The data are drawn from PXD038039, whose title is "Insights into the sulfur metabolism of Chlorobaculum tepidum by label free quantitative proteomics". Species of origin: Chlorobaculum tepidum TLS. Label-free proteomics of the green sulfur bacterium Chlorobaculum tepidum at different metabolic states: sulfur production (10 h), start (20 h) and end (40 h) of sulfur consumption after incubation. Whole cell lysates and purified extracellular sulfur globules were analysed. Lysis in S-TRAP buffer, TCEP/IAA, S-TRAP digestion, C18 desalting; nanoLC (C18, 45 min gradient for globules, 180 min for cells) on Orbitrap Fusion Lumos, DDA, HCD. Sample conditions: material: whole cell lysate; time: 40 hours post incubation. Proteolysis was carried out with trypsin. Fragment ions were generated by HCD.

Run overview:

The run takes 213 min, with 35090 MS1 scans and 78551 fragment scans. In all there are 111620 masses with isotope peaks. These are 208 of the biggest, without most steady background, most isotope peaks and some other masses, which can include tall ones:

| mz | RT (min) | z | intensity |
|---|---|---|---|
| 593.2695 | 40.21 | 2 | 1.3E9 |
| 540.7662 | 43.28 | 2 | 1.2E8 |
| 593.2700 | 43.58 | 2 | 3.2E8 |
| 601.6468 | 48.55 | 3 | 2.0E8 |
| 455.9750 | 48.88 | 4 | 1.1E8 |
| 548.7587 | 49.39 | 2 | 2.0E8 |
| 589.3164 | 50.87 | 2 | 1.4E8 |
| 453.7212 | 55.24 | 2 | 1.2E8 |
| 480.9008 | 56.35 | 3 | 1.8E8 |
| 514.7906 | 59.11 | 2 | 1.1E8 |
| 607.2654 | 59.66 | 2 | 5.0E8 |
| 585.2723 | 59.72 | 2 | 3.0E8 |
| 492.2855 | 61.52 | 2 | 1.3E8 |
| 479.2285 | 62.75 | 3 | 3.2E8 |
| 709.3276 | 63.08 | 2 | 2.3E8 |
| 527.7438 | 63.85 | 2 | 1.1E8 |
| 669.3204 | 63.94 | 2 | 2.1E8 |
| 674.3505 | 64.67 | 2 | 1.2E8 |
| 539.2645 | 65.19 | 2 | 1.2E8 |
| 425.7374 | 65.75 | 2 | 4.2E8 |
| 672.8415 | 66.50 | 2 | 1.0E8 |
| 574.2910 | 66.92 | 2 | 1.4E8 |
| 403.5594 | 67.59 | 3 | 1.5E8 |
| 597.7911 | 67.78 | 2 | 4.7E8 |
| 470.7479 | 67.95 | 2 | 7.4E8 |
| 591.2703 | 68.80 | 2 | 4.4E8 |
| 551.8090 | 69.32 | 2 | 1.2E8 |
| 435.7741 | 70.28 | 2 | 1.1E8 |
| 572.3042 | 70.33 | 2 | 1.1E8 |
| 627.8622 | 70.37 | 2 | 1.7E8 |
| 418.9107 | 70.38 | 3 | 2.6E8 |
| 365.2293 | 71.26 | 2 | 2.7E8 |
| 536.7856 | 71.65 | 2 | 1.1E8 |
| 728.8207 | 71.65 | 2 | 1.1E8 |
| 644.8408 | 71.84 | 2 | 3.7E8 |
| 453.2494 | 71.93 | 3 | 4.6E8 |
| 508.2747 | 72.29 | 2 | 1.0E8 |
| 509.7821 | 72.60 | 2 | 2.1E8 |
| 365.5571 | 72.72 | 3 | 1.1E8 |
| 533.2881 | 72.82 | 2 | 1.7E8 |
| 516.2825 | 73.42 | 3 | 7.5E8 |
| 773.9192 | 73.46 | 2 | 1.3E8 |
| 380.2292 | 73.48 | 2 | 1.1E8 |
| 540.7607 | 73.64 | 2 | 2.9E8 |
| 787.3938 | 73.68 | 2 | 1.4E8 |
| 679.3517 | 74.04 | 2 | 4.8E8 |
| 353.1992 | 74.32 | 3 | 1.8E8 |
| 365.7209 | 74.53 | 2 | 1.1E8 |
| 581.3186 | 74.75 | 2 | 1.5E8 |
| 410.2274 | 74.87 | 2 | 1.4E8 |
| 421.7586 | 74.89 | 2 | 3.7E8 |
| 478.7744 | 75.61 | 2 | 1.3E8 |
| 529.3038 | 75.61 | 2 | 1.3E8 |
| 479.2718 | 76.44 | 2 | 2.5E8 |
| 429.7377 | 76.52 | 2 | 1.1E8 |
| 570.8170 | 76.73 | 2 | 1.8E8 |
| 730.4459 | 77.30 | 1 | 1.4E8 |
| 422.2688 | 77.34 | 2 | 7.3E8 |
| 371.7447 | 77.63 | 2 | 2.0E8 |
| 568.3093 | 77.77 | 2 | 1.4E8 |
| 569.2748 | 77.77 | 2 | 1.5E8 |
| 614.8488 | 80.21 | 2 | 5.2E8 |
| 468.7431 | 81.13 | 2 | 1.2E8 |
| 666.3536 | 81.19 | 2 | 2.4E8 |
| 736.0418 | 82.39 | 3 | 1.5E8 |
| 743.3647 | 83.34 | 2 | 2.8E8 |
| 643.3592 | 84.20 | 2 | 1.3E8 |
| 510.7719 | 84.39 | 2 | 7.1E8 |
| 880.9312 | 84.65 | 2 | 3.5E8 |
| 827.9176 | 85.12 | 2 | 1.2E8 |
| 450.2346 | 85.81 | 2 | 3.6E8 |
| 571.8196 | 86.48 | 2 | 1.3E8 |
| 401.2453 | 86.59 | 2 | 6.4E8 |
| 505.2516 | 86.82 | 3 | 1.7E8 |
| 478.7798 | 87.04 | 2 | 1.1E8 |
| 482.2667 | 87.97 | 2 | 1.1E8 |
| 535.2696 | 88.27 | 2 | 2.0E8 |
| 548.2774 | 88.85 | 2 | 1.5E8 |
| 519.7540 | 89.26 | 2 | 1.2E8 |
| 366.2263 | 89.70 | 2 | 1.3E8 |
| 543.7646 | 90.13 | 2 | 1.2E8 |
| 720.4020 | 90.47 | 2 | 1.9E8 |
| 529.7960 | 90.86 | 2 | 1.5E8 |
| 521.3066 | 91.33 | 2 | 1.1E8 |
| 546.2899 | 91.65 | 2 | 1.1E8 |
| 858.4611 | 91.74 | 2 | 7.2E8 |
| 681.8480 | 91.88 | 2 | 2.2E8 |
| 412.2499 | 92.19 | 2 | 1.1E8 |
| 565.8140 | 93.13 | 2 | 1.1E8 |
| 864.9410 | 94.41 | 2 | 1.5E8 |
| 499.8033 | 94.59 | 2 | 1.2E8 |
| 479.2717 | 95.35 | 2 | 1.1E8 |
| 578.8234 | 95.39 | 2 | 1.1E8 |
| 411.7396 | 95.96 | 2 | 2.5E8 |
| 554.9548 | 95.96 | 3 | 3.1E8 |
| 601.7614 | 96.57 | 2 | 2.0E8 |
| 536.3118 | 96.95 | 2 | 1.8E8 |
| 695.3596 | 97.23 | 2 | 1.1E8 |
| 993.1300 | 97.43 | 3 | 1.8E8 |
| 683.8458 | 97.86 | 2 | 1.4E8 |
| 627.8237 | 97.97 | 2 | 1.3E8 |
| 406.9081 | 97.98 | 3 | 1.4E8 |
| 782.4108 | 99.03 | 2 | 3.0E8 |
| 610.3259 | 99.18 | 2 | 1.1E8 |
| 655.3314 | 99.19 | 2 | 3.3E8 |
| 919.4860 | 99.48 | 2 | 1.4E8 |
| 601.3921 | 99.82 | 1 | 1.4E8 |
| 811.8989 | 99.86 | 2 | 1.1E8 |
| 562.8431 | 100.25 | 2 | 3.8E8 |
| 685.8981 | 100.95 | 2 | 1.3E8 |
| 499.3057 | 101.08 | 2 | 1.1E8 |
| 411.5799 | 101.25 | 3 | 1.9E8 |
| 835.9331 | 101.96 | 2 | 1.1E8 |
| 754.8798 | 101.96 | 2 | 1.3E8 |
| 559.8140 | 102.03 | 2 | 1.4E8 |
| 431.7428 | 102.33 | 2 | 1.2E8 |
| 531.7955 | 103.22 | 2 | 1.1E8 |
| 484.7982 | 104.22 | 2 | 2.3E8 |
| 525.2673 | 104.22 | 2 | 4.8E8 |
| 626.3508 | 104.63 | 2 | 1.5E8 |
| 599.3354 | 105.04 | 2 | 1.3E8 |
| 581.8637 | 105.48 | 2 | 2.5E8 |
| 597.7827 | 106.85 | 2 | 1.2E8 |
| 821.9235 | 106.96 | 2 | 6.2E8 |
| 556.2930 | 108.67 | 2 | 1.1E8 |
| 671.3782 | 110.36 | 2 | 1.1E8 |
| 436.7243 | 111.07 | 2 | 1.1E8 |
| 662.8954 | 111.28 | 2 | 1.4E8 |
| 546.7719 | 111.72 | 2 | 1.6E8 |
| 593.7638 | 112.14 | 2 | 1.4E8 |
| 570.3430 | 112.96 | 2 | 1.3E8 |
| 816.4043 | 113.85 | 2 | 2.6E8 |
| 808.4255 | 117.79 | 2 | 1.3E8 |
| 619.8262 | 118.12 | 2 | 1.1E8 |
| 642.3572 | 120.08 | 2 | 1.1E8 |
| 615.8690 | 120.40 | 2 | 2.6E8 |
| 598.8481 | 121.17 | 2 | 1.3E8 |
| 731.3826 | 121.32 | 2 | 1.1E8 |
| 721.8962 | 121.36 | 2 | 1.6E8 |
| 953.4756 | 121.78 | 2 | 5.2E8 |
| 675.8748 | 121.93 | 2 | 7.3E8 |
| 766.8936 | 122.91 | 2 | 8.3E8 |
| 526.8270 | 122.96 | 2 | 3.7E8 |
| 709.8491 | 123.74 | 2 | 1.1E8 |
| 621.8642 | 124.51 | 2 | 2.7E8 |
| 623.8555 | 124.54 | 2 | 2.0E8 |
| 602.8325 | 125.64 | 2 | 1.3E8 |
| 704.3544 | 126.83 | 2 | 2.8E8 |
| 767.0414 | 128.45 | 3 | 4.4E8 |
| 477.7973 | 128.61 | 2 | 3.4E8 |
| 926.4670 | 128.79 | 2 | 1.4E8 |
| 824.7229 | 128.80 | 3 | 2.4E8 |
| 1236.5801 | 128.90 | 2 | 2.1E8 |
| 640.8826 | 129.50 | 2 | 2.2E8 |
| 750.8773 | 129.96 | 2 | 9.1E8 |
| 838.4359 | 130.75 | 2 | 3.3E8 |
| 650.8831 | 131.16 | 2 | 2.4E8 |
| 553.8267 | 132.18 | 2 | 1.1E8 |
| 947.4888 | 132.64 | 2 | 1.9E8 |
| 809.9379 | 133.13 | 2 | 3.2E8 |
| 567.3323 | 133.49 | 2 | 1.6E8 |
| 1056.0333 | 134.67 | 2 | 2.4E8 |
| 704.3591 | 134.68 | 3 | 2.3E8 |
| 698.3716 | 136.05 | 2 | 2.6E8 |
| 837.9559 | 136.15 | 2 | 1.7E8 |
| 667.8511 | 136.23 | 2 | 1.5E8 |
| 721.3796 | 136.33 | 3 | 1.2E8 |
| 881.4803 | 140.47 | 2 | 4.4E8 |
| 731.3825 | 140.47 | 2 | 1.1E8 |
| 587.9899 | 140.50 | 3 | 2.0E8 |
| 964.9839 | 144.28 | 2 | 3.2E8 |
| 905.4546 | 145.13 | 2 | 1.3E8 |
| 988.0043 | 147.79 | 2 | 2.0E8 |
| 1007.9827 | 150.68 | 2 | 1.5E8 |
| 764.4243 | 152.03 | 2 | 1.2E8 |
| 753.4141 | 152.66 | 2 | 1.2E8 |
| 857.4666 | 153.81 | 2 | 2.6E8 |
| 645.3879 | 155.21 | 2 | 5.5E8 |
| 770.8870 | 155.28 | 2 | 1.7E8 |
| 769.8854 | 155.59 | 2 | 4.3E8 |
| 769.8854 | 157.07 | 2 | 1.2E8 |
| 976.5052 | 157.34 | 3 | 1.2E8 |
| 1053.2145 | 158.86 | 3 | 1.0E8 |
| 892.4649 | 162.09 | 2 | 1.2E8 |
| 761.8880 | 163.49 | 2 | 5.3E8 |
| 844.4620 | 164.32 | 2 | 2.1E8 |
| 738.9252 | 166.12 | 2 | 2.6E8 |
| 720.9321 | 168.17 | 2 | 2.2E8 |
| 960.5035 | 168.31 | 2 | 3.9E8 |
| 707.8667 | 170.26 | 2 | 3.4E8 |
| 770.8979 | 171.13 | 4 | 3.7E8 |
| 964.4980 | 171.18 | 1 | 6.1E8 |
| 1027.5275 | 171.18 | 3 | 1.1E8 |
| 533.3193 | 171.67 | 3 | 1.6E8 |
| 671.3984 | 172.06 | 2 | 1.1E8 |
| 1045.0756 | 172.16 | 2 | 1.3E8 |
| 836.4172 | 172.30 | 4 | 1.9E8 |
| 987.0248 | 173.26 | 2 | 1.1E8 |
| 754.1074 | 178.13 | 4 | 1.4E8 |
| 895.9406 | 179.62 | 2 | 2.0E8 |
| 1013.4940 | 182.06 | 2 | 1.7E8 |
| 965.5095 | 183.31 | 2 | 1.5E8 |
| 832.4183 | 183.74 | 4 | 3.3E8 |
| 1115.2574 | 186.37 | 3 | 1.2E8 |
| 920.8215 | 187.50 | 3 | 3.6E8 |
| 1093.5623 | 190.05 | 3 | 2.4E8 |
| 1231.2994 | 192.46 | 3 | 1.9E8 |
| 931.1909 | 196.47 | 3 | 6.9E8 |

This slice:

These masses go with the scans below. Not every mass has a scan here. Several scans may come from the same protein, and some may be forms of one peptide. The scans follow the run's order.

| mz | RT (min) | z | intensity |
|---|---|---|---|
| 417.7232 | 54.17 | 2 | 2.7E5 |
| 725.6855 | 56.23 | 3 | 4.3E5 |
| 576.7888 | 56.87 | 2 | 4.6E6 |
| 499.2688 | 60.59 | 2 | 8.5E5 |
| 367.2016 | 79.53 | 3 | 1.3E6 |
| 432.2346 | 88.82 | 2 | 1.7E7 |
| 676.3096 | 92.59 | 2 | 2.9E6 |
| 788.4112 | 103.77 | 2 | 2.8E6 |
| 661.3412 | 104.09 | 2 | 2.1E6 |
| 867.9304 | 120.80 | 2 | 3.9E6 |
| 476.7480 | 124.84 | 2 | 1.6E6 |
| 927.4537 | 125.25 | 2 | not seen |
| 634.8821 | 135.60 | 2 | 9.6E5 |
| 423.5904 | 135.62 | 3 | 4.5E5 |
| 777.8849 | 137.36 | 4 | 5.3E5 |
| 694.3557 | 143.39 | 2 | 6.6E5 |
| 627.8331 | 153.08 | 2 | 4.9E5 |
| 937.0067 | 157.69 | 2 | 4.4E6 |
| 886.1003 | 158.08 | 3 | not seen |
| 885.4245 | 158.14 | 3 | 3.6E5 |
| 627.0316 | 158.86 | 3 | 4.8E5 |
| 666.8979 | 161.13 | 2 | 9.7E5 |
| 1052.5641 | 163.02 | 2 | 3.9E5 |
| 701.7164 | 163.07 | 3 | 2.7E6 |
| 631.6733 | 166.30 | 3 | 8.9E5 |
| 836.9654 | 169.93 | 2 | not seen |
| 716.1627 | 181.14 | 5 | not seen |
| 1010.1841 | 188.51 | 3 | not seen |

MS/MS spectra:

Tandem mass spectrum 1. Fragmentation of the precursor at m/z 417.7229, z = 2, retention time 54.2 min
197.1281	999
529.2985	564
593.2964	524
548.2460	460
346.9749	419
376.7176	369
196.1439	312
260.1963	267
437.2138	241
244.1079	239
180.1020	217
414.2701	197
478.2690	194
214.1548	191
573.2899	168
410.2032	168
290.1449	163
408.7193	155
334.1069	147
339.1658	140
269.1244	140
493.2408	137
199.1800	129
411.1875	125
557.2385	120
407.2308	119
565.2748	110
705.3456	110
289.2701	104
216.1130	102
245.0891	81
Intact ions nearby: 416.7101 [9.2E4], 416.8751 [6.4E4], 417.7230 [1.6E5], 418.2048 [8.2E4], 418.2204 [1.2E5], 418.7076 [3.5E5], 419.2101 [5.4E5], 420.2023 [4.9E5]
Labelled peaks: 260.1963 is y2+ +LK; 407.2308 is y3+ +M[Oxidation]; 478.2690 is y4+ +A; 593.2964 is y5+ +D; 414.2701 is y4-CH4SO+; 529.2985 is y5-CH4SO+; 339.1658 is b3-H2O+; 410.2032 is b4-H2O+; 411.1875 is b4-NH3+; 557.2385 is b5-H2O+; 214.1548 is a2+; 408.7193 is precursor-H2O++; 334.1069 is int DAM[Oxidation]
Likeliest peptide: QIDAM[Oxidation]LK
P(correct): 99%
Lower-ranked matches: nothing close

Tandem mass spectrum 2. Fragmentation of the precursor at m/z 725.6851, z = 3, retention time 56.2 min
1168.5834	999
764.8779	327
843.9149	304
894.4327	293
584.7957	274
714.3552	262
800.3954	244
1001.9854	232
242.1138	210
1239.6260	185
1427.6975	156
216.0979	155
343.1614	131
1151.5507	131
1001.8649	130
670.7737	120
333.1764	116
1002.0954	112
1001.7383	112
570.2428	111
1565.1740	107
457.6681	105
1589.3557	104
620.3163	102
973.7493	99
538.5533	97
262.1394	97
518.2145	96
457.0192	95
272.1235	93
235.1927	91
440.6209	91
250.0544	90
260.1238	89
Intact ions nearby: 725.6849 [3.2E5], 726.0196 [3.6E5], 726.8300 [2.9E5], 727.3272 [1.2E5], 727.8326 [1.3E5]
Labelled peaks: 262.1394 is y2+ +DK; 333.1764 is y3+ +A; 1168.5834 is y11+; 584.7957 is y11++; 1239.6260 is y12+ +A; 620.3163 is y12++; 1427.6975 is y14+ +ST; 714.3552 is y14++; 764.8779 is y15++ +T; 843.9149 is y17++ +SA; 894.4327 is y18++ +T; 1001.9854 is y20++ +SQ; 260.1238 is b3+ +TAS; 800.3954 is b17++; 1151.5507 is y11-NH3+; 242.1138 is b3-H2O+; 216.0979 is int SQ
Likeliest peptide: TASQTSATSTAPAGRPNGWADK
P(correct): 99%
Lower-ranked matches: nothing close

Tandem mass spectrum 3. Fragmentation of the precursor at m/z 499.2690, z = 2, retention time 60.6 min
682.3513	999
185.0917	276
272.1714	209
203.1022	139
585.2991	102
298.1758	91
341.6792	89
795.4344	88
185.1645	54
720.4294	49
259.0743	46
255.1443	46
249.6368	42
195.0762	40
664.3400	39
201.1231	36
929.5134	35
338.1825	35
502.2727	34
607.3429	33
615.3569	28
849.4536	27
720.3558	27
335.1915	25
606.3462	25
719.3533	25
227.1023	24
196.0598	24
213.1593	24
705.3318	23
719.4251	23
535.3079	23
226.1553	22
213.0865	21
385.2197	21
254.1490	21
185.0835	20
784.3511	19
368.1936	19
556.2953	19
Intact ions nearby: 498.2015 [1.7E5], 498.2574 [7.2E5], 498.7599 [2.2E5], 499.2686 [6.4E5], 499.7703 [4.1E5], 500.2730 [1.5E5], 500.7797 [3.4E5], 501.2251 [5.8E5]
Labelled peaks: 272.1714 is y2+ +PR; 249.6368 is y4++ +PE; 585.2991 is y5+ +S; 682.3513 is y6+ +P; 341.6792 is y6++; 795.4344 is y7+ +I; 203.1022 is b2+ +TT; 255.1443 is y2-NH3+; 664.3400 is y6-H2O+; 185.0917 is b2-H2O+; 298.1758 is b3-H2O+; 227.1023 is int PE
Likeliest peptide: TTIPSPEPR
P(correct): 99%
Lower-ranked matches: nothing close
Apparently also in the isolation window: EM[Oxidation]LASLSTK, charge 2, m/z 498.26; its peaks: 335.1915 is y3+; 535.3079 is y5+; 606.3462 is y6+; 719.4251 is y7+

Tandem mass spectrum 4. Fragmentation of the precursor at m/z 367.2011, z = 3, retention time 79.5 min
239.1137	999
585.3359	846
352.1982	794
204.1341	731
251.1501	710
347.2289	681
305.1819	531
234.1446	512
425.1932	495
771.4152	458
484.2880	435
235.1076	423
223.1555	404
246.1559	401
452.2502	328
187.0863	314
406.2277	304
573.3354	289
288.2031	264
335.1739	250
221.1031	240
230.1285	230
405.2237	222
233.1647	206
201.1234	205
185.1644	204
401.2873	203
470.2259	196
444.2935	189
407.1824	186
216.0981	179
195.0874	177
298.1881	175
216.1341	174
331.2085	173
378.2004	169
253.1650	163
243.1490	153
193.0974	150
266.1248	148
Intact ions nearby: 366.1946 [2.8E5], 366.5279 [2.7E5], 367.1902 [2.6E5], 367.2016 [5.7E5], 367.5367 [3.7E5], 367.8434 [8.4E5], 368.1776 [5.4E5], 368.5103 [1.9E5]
Labelled peaks: 234.1446 is y2+ +SK; 347.2289 is y3+ +L; 484.2880 is y4+ +H; 585.3359 is y5+ +T; 771.4152 is y6+ +W; 201.1234 is b2+ +LS; 216.1341 is y2-H2O+; 216.0981 is int SGA; 352.1982 is int THL; 407.1824 is int WTH-H2O; 425.1932 is int WTH
Likeliest peptide: LSGAWTHLSK
P(correct): 99%
Lower-ranked matches: nothing close

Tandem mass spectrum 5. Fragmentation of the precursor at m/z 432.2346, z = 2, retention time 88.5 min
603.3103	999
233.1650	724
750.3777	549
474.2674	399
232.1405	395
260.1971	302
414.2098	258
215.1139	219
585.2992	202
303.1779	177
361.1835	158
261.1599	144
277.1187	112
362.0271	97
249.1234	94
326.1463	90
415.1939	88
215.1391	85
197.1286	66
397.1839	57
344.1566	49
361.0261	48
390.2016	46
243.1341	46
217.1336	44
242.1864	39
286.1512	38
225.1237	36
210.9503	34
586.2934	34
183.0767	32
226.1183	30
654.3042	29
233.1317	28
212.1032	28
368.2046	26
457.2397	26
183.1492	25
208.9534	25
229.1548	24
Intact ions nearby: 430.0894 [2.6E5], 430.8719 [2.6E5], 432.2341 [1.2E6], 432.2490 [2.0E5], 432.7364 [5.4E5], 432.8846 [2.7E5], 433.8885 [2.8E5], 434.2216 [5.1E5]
Labelled peaks: 232.1405 is y2+ +GR; 361.1835 is y3+ +E; 474.2674 is y4+ +I; 603.3103 is y5+ +E; 750.3777 is y6+ +F; 261.1599 is b2+ +LF; 390.2016 is b3+ +E; 215.1139 is y2-NH3+; 344.1566 is y3-NH3+; 457.2397 is y4-NH3+; 585.2992 is y5-H2O+; 233.1650 is a2+; 215.1391 is int EI-CO; 225.1237 is int EI-H2O; 243.1341 is int EI; 249.1234 is int FE-CO; 277.1187 is int FE
Likeliest peptide: LFEIEGR
P(correct): 99%
Lower-ranked matches: nothing close

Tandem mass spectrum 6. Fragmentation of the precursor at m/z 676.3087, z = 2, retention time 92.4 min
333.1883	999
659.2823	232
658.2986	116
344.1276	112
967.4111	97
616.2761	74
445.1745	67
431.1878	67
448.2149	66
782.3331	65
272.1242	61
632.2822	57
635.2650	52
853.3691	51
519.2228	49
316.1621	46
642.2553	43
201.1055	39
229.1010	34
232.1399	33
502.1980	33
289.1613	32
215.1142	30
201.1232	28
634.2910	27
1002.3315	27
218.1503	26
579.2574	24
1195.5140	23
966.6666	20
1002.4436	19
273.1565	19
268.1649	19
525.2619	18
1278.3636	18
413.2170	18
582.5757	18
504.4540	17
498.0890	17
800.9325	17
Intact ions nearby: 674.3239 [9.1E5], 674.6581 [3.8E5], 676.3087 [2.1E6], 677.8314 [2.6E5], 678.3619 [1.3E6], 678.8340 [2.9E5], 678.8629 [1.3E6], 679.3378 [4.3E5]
Labelled peaks: 635.2650 is y5+; 782.3331 is y6+ +F; 853.3691 is y7+ +A; 967.4111 is y8+ +N; 1195.5140 is y10+ +DI; 272.1242 is b3+ +GVD
Likeliest peptide: GVDINAFSDEER
P(correct): 90%
Lower-ranked matches: nothing close

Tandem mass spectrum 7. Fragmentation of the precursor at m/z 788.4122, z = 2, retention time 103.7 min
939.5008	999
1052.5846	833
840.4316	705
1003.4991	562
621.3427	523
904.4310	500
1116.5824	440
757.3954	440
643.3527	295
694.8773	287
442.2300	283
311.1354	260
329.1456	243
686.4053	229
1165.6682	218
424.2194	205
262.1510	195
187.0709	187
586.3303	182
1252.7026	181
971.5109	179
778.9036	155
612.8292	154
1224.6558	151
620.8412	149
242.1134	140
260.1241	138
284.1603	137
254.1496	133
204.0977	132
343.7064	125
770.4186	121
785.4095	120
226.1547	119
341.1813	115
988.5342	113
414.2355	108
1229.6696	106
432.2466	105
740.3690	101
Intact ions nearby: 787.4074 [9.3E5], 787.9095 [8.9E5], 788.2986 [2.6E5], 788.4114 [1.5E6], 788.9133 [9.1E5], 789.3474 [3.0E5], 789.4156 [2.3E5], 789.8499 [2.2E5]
Labelled peaks: 262.1510 is y2+ +SR; 586.3303 is y5+ +PNL; 643.3527 is y6+ +G; 757.3954 is y7+ +N; 904.4310 is y8+ +M[Oxidation]; 1003.4991 is y9+ +V; 1116.5824 is y10+ +L; 1229.6696 is y11+ +L; 260.1241 is b3+ +SAT; 740.3690 is y7-NH3+; 840.4316 is y8-CH4SO+; 939.5008 is y9-CH4SO+; 1052.5846 is y10-CH4SO+; 1165.6682 is y11-CH4SO+; 1252.7026 is y12-CH4SO+; 242.1134 is b3-H2O+; 329.1456 is b4-H2O+; 442.2300 is b5-H2O+
Likeliest peptide: SATSLLVM[Oxidation]NGPNLSR
P(correct): 99%
Lower-ranked matches: nothing close

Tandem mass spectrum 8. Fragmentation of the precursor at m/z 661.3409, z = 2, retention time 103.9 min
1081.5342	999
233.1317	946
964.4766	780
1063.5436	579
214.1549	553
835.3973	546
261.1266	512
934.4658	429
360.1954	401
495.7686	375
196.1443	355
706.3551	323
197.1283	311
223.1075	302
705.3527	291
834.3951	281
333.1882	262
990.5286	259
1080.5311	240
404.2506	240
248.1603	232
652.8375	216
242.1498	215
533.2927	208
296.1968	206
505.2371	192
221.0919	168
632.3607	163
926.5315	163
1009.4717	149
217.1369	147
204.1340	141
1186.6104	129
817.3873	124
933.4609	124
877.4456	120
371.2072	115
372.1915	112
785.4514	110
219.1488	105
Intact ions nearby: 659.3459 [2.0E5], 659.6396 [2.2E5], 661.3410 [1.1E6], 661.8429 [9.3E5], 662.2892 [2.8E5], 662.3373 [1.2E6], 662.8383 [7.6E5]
Labelled peaks: 333.1882 is y3+ +SAR; 505.2371 is y5+ +GD; 705.3527 is y7+ +SL; 834.3951 is y8+ +E; 933.4609 is y9+ +V; 1080.5311 is y10+ +F; 242.1498 is b2+ +QI; 371.2072 is b3-H2O+; 372.1915 is b3-NH3+; 214.1549 is a2+
Likeliest peptide: QIFVESLGDSAR
P(correct): 99%
Lower-ranked matches: nothing close
Apparently also in the isolation window: M[Oxidation]LVSNMVEGVTK, charge 2, m/z 662.34; its peaks: 248.1603 is y2+; 261.1266 is b2+; 360.1954 is b3+; 404.2506 is y4+; 533.2927 is y5+; 632.3607 is y6+; 877.4456 is y8+; 964.4766 is y9+; 1063.5436 is y10+

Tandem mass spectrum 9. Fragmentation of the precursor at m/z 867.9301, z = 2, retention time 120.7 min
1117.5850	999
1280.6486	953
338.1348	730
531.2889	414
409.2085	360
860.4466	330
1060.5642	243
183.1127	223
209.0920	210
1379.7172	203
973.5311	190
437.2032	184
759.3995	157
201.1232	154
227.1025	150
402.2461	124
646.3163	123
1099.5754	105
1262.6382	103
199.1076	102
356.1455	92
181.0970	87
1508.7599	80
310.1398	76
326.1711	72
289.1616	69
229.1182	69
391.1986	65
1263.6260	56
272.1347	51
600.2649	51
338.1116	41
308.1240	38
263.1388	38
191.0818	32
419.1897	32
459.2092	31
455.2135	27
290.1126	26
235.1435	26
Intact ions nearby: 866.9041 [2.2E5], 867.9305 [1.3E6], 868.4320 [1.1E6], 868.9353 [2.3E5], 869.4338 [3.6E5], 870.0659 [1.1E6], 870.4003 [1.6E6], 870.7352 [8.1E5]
Labelled peaks: 289.1616 is y2+ +NR; 402.2461 is y3+ +I; 531.2889 is y4+ +E; 646.3163 is y5+ +D; 759.3995 is y6+ +L; 860.4466 is y7+ +T; 973.5311 is y8+ +L; 1060.5642 is y9+ +S; 1117.5850 is y10+ +G; 1280.6486 is y11+ +Y; 1379.7172 is y12+ +V; 1508.7599 is y13+ +E; 227.1025 is b2+ +EP; 356.1455 is b3+ +E; 455.2135 is b4+ +V; 272.1347 is y2-NH3+; 1099.5754 is y10-H2O+; 1262.6382 is y11-H2O+; 1263.6260 is y11-NH3+; 209.0920 is b2-H2O+; 338.1348 is b3-H2O+; 437.2032 is b4-H2O+; 600.2649 is b5-H2O+; 199.1076 is a2+; 183.1127 is int SL-H2O; 201.1232 is int SL; 229.1182 is int EV; 235.1435 is int VY-CO; 263.1388 is int VY; 290.1126 is int YGS-H2O; 308.1240 is int YGS; 326.1711 is int PEV; 459.2092 is int TLDE
Likeliest peptide: EPEVYGSLTLDEINR
P(correct): 99%
Lower-ranked matches: nothing close

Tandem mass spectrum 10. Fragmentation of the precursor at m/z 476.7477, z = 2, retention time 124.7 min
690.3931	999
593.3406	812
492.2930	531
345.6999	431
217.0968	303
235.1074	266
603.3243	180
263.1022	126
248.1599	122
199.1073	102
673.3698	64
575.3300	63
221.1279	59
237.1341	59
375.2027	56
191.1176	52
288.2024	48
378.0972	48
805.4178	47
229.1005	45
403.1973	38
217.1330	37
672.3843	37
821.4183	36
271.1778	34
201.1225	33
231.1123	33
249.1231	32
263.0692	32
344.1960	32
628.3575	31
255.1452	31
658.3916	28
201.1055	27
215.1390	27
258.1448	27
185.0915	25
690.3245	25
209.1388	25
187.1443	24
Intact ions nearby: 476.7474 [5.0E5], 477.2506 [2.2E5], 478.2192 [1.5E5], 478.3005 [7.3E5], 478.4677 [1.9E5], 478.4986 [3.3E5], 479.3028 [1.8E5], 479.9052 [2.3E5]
Labelled peaks: 288.2024 is y2+ +LR; 492.2930 is y4+ +GF; 593.3406 is y5+ +T; 690.3931 is y6+ +P; 345.6999 is y6++; 805.4178 is y7+ +D; 263.1022 is b2+ +FD; 271.1778 is y2-NH3+; 575.3300 is y5-H2O+; 672.3843 is y6-H2O+; 673.3698 is y6-NH3+; 235.1074 is a2+; 199.1073 is int PT; 403.1973 is int PTGF
Likeliest peptide: FDPTGFLR
P(correct): 99%
Lower-ranked matches: nothing close

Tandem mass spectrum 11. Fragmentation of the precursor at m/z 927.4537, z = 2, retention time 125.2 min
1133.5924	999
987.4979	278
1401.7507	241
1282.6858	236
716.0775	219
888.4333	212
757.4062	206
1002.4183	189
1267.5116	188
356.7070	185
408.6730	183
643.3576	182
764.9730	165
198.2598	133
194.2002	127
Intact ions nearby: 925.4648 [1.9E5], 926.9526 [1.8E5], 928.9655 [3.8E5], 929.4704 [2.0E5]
Labelled peaks: 643.3576 is y6+; 757.4062 is y7+ +N; 888.4333 is y8+ +M; 987.4979 is y9+ +V; 1401.7507 is y13+; 1282.6858 is y12-H2O+
Likeliest peptide: M[Oxidation]M[Oxidation]SATSLLVMNGPNLSR
P(correct): 90%
Lower-ranked matches: nothing close

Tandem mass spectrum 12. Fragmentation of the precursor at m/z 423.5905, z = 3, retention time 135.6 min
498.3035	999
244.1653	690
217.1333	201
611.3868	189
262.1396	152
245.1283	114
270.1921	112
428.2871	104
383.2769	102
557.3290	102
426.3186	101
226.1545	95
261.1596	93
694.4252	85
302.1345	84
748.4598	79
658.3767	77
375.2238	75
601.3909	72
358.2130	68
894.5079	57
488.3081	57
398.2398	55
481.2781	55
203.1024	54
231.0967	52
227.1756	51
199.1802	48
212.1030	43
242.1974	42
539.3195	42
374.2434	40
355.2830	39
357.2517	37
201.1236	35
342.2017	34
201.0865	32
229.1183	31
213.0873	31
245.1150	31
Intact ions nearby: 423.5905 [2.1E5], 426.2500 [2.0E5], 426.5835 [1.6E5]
Labelled peaks: 244.1653 is y2+ +PK; 357.2517 is y3+ +L; 428.2871 is y4+ +A; 557.3290 is y5+ +E; 658.3767 is y6+ +T; 270.1921 is b2+ +RI; 383.2769 is b3+ +I; 498.3035 is b4+ +D; 611.3868 is b5+ +L; 226.1545 is y2-H2O+; 539.3195 is y5-H2O+; 481.2781 is b4-NH3+; 694.4252 is b6-H2O+; 894.5079 is b8-H2O+; 242.1974 is a2+; 355.2830 is a3+; 199.1802 is int II-CO; 201.0865 is int EA; 201.1236 is int ID-CO; 203.1024 is int TE-CO; 213.0873 is int TE-H2O; 227.1756 is int II; 229.1183 is int ID; 231.0967 is int TE; 302.1345 is int TEA; 342.2017 is int IID
Likeliest peptide: RIIDLTEALPK
P(correct): 99%
Lower-ranked matches: nothing close

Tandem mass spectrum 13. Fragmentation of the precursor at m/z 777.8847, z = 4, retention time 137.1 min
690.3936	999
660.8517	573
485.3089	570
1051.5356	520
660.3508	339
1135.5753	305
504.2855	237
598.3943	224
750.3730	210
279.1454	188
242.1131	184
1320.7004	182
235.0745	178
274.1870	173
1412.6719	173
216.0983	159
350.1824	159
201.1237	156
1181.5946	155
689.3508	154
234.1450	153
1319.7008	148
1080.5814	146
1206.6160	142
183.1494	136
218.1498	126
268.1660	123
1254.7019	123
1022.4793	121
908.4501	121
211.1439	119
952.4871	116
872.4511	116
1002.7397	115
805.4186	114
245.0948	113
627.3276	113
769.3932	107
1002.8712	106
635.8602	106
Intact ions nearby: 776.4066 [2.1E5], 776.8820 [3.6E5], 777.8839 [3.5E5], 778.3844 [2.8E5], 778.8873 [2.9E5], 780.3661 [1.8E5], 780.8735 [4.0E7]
Labelled peaks: 690.3936 is y6+; 805.4186 is y7+ +D; 952.4871 is y8+ +F; 1080.5814 is y9+ +K; 1051.5356 is y19++; 242.1131 is b3-H2O+
Likeliest peptide: TASQTSATSTAPAGRPNGWADKFDPTGFLR
P(correct): 60%
Lower-ranked matches: nothing close

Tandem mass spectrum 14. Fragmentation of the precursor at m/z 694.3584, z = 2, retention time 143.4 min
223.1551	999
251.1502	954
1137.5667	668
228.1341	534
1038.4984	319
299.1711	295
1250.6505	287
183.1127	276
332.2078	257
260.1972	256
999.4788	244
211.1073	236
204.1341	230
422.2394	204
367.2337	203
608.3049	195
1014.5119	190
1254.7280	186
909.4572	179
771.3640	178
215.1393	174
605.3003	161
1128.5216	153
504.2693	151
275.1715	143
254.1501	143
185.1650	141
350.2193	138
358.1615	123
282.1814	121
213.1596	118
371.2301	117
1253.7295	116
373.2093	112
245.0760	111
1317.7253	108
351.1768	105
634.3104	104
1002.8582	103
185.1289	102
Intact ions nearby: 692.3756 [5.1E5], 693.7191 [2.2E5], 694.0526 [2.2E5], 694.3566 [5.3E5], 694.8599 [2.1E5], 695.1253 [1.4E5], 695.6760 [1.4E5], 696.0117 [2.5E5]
Labelled peaks: 260.1972 is y2+ +LK; 504.2693 is y4+ +DE; 909.4572 is y7+ +EYL; 1038.4984 is y8+ +E; 1137.5667 is y9+ +V; 1250.6505 is y10+ +L; 251.1502 is b2+ +HL; 350.2193 is b3+ +V; 608.3049 is b5+ +EE; 771.3640 is b6+ +Y; 999.4788 is b8+ +LD; 1128.5216 is b9+ +E; 371.2301 is y3-H2O+; 332.2078 is b3-H2O+; 223.1551 is a2+; 185.1650 is int LV-CO; 213.1596 is int LV; 245.0760 is int DE; 358.1615 is int VEE
Likeliest peptide: HLVEEYLDELK
P(correct): 99%
Lower-ranked matches: nothing close
Apparently also in the isolation window: LNAIVNHPTM[Oxidation]PVQIIFAGK, charge 3, m/z 693.72; its peaks: 204.1341 is y2+; 228.1341 is b2+; 275.1715 is y3+; 299.1711 is b3+; 422.2394 is y4+; 1317.7253 is y12+

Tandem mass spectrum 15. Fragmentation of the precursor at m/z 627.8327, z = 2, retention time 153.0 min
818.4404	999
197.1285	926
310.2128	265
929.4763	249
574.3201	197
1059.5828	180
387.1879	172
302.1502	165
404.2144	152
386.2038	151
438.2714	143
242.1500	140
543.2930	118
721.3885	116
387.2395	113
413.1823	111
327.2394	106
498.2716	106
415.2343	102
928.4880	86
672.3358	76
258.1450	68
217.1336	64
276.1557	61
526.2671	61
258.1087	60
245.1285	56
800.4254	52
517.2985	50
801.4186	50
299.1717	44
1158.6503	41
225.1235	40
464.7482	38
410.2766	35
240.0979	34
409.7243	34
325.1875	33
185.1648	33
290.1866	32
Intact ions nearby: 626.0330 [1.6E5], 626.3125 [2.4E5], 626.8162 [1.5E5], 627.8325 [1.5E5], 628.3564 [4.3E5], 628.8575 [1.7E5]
Labelled peaks: none
Likeliest peptide: none found

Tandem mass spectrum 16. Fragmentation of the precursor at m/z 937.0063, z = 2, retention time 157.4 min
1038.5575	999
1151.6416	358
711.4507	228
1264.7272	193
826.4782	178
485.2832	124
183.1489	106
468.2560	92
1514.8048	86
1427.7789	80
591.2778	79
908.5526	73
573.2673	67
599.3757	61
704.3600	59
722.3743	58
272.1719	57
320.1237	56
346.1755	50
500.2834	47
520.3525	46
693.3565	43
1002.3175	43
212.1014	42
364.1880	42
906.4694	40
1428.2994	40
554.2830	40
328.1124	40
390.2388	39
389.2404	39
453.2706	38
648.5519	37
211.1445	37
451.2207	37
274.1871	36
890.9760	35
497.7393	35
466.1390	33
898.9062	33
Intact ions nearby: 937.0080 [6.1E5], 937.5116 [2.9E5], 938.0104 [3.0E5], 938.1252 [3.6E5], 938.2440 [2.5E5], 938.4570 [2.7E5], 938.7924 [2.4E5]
Labelled peaks: 274.1871 is y2+ +VR; 485.2832 is y4+ +PN; 711.4507 is y6+ +IL; 826.4782 is y7+ +D; 1038.5575 is y9+ +PD; 1151.6416 is y10+ +I; 1264.7272 is y11+ +I; 1427.7789 is y12+ +Y; 722.3743 is b7+; 468.2560 is y4-NH3+; 591.2778 is b6-H2O+; 704.3600 is b7-H2O+; 183.1489 is int IP-CO; 211.1445 is int IP; 212.1014 is int PN; 328.1124 is int PDD; 346.1755 is int SYI-H2O; 364.1880 is int SYI; 390.2388 is int YII; 451.2207 is int SSYI; 554.2830 is int PDDIL
Likeliest peptide: LGTSSYIIPDDILPNVR
P(correct): 99%
Lower-ranked matches: nothing close

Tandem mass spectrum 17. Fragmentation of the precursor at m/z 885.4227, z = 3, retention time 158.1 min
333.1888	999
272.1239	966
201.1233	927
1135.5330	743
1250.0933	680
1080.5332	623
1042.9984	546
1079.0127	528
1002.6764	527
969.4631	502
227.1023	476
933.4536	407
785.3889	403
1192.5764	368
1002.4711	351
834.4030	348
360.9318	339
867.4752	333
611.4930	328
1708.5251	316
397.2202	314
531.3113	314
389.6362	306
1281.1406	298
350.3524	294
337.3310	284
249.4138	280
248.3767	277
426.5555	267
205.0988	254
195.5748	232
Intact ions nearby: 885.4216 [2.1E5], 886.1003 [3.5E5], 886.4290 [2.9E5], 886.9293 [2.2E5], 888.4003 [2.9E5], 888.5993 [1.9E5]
Relative to scan 8, the neutral mass is about 1332.58 Da heavier. Shared peaks include scan 8's y3+, y8+, y9+ and y10+.
Labelled peaks: 333.1888 is y3+ +SAR; 834.4030 is y8+; 933.4536 is y9+ +V; 1080.5332 is y10+ +F; 969.4631 is y17++; 1042.9984 is y18++ +F; 1135.5330 is y20++ +NA; 272.1239 is b3+ +GVD
Likeliest peptide: GVDINAFSDEERQIFVESLGDSAR
P(correct): 90%
Lower-ranked matches: nothing close

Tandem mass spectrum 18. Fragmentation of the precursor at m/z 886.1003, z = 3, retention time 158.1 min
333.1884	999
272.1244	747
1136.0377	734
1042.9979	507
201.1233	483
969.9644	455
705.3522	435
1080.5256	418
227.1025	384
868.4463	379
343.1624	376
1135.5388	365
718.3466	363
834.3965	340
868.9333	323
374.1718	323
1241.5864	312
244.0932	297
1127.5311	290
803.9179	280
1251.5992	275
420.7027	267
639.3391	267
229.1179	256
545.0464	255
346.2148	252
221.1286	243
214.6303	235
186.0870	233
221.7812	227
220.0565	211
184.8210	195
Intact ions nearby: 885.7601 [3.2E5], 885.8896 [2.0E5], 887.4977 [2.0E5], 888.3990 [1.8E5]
Labelled peaks: 333.1884 is y3+ +SAR; 705.3522 is y7+; 834.3965 is y8+ +E; 1080.5256 is y10+ +FV; 803.9179 is y14++; 1042.9979 is y18++; 1135.5388 is y20++ +NA; 272.1244 is b3+ +GVD; 343.1624 is int DIN; 1136.0377 is y20++ iso1
Likeliest peptide: GVDINAFSDEERQIFVESLGDSAR as its M+2 isotope
P(correct): 90%
Lower-ranked matches: nothing close

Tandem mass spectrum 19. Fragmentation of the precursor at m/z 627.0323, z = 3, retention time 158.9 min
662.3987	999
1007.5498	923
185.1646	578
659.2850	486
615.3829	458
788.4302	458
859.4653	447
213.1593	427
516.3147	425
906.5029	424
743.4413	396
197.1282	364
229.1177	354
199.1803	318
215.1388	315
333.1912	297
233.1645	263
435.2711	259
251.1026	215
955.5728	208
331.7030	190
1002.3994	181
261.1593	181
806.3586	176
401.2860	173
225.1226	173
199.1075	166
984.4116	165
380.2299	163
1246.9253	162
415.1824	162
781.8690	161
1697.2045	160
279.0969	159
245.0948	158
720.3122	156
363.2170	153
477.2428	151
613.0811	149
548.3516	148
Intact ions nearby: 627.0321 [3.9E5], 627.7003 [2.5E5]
Labelled peaks: 401.2860 is y3+ +LLR; 516.3147 is y4+ +D; 615.3829 is y5+ +V; 743.4413 is y6+ +Q; 906.5029 is y7+ +Y; 1007.5498 is y8+ +T; 435.2711 is b4+; 548.3516 is b5+ +I; 662.3987 is b6+ +N; 331.7030 is b6++; 380.2299 is b7++ +P; 363.2170 is y6-H2O++; 955.5728 is b9-H2O+; 199.1803 is a2+; 197.1282 is int LT-H2O; 215.1388 is int LT; 229.1177 is int DL
Likeliest peptide: IIAHINPLTYQVDLLR
P(correct): 99%
Lower-ranked matches: nothing close

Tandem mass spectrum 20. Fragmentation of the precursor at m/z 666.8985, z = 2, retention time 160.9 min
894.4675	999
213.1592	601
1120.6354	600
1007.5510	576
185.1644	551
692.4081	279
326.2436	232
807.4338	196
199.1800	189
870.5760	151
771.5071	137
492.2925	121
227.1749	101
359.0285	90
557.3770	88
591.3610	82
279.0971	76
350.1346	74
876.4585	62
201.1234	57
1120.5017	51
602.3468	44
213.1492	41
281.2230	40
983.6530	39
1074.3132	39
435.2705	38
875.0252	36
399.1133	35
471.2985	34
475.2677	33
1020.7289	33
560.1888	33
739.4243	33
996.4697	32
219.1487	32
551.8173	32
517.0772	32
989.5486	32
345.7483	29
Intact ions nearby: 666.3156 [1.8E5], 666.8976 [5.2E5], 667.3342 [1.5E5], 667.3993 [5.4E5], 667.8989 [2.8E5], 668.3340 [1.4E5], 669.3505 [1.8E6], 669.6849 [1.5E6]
Labelled peaks: 435.2705 is y3+ +FIR; 492.2925 is y4+ +G; 591.3610 is y5+ +V; 692.4081 is y6+ +T; 807.4338 is y7+ +D; 894.4675 is y8+ +S; 1007.5510 is y9+ +L; 1120.6354 is y10+ +L; 213.1592 is b2+ +LV; 326.2436 is b3+ +L; 475.2677 is y4-NH3+; 876.4585 is y8-H2O+; 989.5486 is y9-H2O+; 551.8173 is y10-H2O++; 185.1644 is a2+; 199.1800 is int LL-CO; 201.1234 is int LS; 227.1749 is int LL
Likeliest peptide: LVLLSDTVGFIR
P(correct): 99%
Lower-ranked matches: nothing close

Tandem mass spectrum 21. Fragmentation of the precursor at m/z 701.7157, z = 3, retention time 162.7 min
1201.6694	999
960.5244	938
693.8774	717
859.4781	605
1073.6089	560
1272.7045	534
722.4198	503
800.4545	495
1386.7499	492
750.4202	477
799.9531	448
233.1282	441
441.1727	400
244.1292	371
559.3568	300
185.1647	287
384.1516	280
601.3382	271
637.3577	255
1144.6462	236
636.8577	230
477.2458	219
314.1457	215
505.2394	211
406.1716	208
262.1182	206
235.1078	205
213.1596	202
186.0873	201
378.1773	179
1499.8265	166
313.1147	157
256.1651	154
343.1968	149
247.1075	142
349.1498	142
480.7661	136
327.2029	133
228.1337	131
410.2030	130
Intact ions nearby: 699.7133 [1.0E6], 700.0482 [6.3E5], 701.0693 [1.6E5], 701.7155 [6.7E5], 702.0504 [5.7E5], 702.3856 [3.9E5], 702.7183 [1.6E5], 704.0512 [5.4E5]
Labelled peaks: 559.3568 is y5+; 722.4198 is y6+ +Y; 859.4781 is y7+ +H; 960.5244 is y8+ +T; 480.7661 is y8++; 1073.6089 is y9+ +L; 1144.6462 is y10+ +A; 1201.6694 is y11+ +G; 601.3382 is y11++; 1272.7045 is y12+ +A; 636.8577 is y12++; 1386.7499 is y13+ +N; 693.8774 is y13++; 1499.8265 is y14+ +L; 750.4202 is y14++; 799.9531 is y15++ +V; 262.1182 is b3+ +GGF; 349.1498 is b4+ +S; 406.1716 is b5+ +G; 505.2394 is b6+ +V; 378.1773 is a5+; 477.2458 is a6+; 185.1647 is int VL-CO; 186.0873 is int NA; 213.1596 is int VL; 228.1337 is int LN; 235.1078 is int FS; 244.1292 is int SGV; 256.1651 is int GVV; 314.1457 is int NAGA; 327.2029 is int VLN; 343.1968 is int SGVV; 637.3577 is y12++ iso1; 800.4545 is y15++ iso1
Likeliest peptide: GGFSGVVLNAGALTHYSIALR
P(correct): 99%
Lower-ranked matches: nothing close

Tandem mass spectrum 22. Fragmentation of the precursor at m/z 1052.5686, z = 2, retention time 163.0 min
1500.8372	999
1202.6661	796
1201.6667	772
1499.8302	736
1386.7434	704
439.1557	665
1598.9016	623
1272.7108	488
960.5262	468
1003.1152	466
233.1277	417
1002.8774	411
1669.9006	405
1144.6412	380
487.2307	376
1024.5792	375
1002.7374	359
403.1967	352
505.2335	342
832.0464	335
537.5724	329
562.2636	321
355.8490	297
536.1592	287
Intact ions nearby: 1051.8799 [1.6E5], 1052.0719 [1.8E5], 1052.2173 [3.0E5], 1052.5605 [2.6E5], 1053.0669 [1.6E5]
Labelled peaks: 960.5262 is y8+; 1144.6412 is y10+ +AL; 1201.6667 is y11+ +G; 1272.7108 is y12+ +A; 1386.7434 is y13+ +N; 1499.8302 is y14+ +L; 1598.9016 is y15+ +V; 505.2335 is b6+; 487.2307 is b6-H2O+; 1202.6661 is y11+ iso1; 1500.8372 is y14+ iso1
Likeliest peptide: GGFSGVVLNAGALTHYSIALR as its M+1 isotope
P(correct): 90%
Lower-ranked matches: nothing close

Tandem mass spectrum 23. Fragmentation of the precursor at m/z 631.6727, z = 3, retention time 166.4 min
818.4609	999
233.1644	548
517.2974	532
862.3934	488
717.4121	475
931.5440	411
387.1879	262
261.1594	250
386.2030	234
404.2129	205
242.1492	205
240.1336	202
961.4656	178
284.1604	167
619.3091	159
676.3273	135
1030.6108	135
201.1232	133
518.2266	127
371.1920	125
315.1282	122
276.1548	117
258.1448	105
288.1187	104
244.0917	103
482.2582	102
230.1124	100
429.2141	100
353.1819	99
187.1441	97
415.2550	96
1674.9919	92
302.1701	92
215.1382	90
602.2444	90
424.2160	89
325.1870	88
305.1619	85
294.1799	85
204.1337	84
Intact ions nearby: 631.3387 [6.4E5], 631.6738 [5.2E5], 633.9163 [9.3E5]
Labelled peaks: 276.1548 is y2+ +EK; 404.2129 is y3+ +Q; 517.2974 is y4+ +I; 717.4121 is y6+ +SI; 818.4609 is y7+ +T; 931.5440 is y8+ +I; 1030.6108 is y9+ +V; 261.1594 is b2+ +FL; 619.3091 is b6+; 676.3273 is b7+ +G; 862.3934 is b9+ +AD; 961.4656 is b10+ +V; 258.1448 is y2-H2O+; 386.2030 is y3-H2O+; 387.1879 is y3-NH3+; 429.2141 is b4-H2O+; 233.1644 is a2+; 187.1441 is int IT-CO; 201.1232 is int SI; 215.1382 is int IT; 230.1124 is int TAG; 242.1492 is int IQ; 244.0917 is int GAD; 284.1604 is int ITS-H2O; 288.1187 is int ADT; 302.1701 is int ITS; 315.1282 is int AGAD; 353.1819 is int IQE-H2O; 371.1920 is int IQE; 415.2550 is int ITSI
Likeliest peptide: FLADTAGADVITSIIQEK as its M+1 isotope
P(correct): 99%
Lower-ranked matches: nothing close

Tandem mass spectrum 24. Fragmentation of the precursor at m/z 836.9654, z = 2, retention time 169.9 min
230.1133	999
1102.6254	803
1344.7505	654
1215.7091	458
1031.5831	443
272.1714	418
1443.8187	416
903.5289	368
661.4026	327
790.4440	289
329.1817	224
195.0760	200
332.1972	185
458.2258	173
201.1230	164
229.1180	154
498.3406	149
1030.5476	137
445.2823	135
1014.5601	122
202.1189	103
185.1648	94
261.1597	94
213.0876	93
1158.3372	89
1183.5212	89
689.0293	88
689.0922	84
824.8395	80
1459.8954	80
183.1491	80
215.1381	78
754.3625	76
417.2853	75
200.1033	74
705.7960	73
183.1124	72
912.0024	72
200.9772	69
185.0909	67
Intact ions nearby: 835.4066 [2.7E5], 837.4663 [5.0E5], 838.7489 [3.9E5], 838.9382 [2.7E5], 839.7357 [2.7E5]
Labelled peaks: 272.1714 is y2+ +PR; 498.3406 is y4+ +LL; 661.4026 is y5+ +Y; 790.4440 is y6+ +E; 903.5289 is y7+ +L; 1031.5831 is y8+ +Q; 1102.6254 is y9+ +A; 1215.7091 is y10+ +L; 1344.7505 is y11+ +E; 1443.8187 is y12+ +V; 230.1133 is b2+ +TQ; 329.1817 is b3+ +V; 458.2258 is b4+ +E; 1014.5601 is y8-NH3+; 213.0876 is b2-NH3+; 202.1189 is a2+; 200.1033 is int AQ; 201.1230 is int VE-CO; 229.1180 is int VE
Likeliest peptide: TQVELAQLEYLLPR
P(correct): 99%
Lower-ranked matches: nothing close

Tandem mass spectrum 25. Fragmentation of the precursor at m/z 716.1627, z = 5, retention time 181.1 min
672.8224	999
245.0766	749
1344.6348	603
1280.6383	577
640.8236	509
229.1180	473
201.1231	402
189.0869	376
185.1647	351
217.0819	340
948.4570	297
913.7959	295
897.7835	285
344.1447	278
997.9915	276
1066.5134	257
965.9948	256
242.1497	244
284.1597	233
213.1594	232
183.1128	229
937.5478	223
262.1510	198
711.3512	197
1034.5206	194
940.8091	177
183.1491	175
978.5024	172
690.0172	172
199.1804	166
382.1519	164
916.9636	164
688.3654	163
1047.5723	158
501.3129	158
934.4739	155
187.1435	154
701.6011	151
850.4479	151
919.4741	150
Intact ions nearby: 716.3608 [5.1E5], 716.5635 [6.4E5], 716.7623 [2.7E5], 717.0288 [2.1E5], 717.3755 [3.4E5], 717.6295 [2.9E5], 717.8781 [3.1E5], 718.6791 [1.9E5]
Labelled peaks: 501.3129 is y4+; 1344.6348 is y11+; 672.8224 is y11++; 948.4570 is y16++; 997.9915 is y17++ +V; 1066.5134 is y18++ +H; 711.3512 is y18+++; 897.7835 is y23+++; 189.0869 is b2+ +ST; 850.4479 is y7-CH4SO+; 1280.6383 is y11-CH4SO+; 640.8236 is y11-CH4SO++; 965.9948 is y17-CH4SO++; 1034.5206 is y18-CH4SO++; 284.1597 is b3-H2O+; 344.1447 is int DEV
Likeliest peptide: STLDEVLQADFLLHVIDVSHPGFEEHM[Oxidation]QVVR
P(correct): 60%
Lower-ranked matches: nothing close

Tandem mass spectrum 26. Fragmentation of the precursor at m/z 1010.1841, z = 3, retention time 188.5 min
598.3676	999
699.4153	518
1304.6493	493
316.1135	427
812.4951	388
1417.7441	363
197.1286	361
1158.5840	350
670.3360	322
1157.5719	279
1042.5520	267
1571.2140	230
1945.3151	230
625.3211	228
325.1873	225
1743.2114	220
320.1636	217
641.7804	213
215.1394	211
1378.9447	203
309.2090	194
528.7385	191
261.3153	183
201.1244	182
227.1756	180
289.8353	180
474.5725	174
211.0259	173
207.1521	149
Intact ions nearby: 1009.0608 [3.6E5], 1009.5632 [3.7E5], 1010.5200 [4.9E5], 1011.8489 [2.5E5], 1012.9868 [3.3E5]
Labelled peaks: 598.3676 is y5+; 699.4153 is y6+ +T; 812.4951 is y7+ +L; 1042.5520 is y9+ +DD; 1157.5719 is y10+ +D; 1304.6493 is y11+ +F; 1417.7441 is y12+ +I; 316.1135 is b3+ +AED; 670.3360 is b7+; 197.1286 is int PV; 201.1244 is int SI; 215.1394 is int LT; 325.1873 is int PVQ; 1158.5840 is y10+ iso1
Likeliest peptide: AEDLAGLVEADSIDIVIFDDDLTPVQVR
P(correct): 90%
Lower-ranked matches: nothing close

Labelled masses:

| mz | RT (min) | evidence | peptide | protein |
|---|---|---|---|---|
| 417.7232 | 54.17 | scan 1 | QIDAM[Oxidation]LK | hflX |
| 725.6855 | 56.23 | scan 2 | TASQTSATSTAPAGRPNGWADK | Transport permease protein (Q8KFY7) |
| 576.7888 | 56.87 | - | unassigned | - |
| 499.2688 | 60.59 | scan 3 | TTIPSPEPR | hflX |
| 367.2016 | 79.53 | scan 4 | LSGAWTHLSK | hflX |
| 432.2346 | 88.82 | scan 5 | LFEIEGR | aroQ |
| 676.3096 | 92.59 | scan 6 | GVDINAFSDEER | Xylose isomerase-like TIM barrel domain-containing protein (Q8KDV0) |
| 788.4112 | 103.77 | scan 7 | SATSLLVM[Oxidation]NGPNLSR | aroQ |
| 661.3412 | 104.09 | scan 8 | QIFVESLGDSAR | Xylose isomerase-like TIM barrel domain-containing protein (Q8KDV0) |
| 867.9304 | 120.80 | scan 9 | EPEVYGSLTLDEINR | aroQ |
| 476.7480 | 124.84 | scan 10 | FDPTGFLR | Transport permease protein (Q8KFY7) |
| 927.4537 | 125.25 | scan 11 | M[Oxidation]M[Oxidation]SATSLLVMNGPNLSR | aroQ |
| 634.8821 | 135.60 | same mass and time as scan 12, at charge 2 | RIIDLTEALPK | Xylose isomerase-like TIM barrel domain-containing protein (Q8KDV0) |
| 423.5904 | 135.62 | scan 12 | RIIDLTEALPK | Xylose isomerase-like TIM barrel domain-containing protein (Q8KDV0) |
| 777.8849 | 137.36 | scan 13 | TASQTSATSTAPAGRPNGWADKFDPTGFLR (uncertain) | Transport permease protein (Q8KFY7), if the peptide is right |
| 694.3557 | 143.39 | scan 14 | HLVEEYLDELK | hflX |
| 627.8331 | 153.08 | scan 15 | unassigned | - |
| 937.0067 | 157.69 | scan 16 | LGTSSYIIPDDILPNVR | Xylose isomerase-like TIM barrel domain-containing protein (Q8KDV0) |
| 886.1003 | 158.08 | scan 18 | GVDINAFSDEERQIFVESLGDSAR as its M+2 isotope | Xylose isomerase-like TIM barrel domain-containing protein (Q8KDV0) |
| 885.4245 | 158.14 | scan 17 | GVDINAFSDEERQIFVESLGDSAR | Xylose isomerase-like TIM barrel domain-containing protein (Q8KDV0) |
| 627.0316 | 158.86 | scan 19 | IIAHINPLTYQVDLLR | Transport permease protein (Q8KFY7) |
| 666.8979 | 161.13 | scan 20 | LVLLSDTVGFIR | hflX |
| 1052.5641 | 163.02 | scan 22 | GGFSGVVLNAGALTHYSIALR as its M+1 isotope | aroQ |
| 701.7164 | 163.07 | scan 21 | GGFSGVVLNAGALTHYSIALR | aroQ |
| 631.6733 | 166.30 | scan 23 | FLADTAGADVITSIIQEK as its M+1 isotope | hflX |
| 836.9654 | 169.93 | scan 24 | TQVELAQLEYLLPR | hflX |
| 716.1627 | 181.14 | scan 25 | STLDEVLQADFLLHVIDVSHPGFEEHM[Oxidation]QVVR (uncertain) | hflX, if the peptide is right |
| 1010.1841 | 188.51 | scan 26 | AEDLAGLVEADSIDIVIFDDDLTPVQVR | hflX |

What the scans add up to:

- Scans 1, 3, 4, 14, 20, 23, 24 and 26: 8 peptides of GTPase HflX (hflX, Q8KCN0). These scans cover residues 2-10, 27-55, 69-96, 128-151, 251-262 and 416-422 of its 441 residues. Scan 25 may belong here too.
- Scans 2, 10 and 19: 3 peptides of Transport permease protein (CT0183, Q8KFY7). These scans cover residues 2-31 and 226-241 of its 281 residues. Scan 13 may belong here too.
- Scans 5, 7, 9, 11, 21 and 22: 5 peptides of 3-dehydroquinate dehydratase (aroQ, Q8KD64). These scans cover residues 1-17, 22-36 and 62-89 of its 148 residues.
- Scans 6, 8, 12, 16, 17 and 18: 5 peptides of Xylose isomerase-like TIM barrel domain-containing protein (CT0944, Q8KDV0). These scans cover residues 8-24, 93-103 and 115-138 of its 263 residues.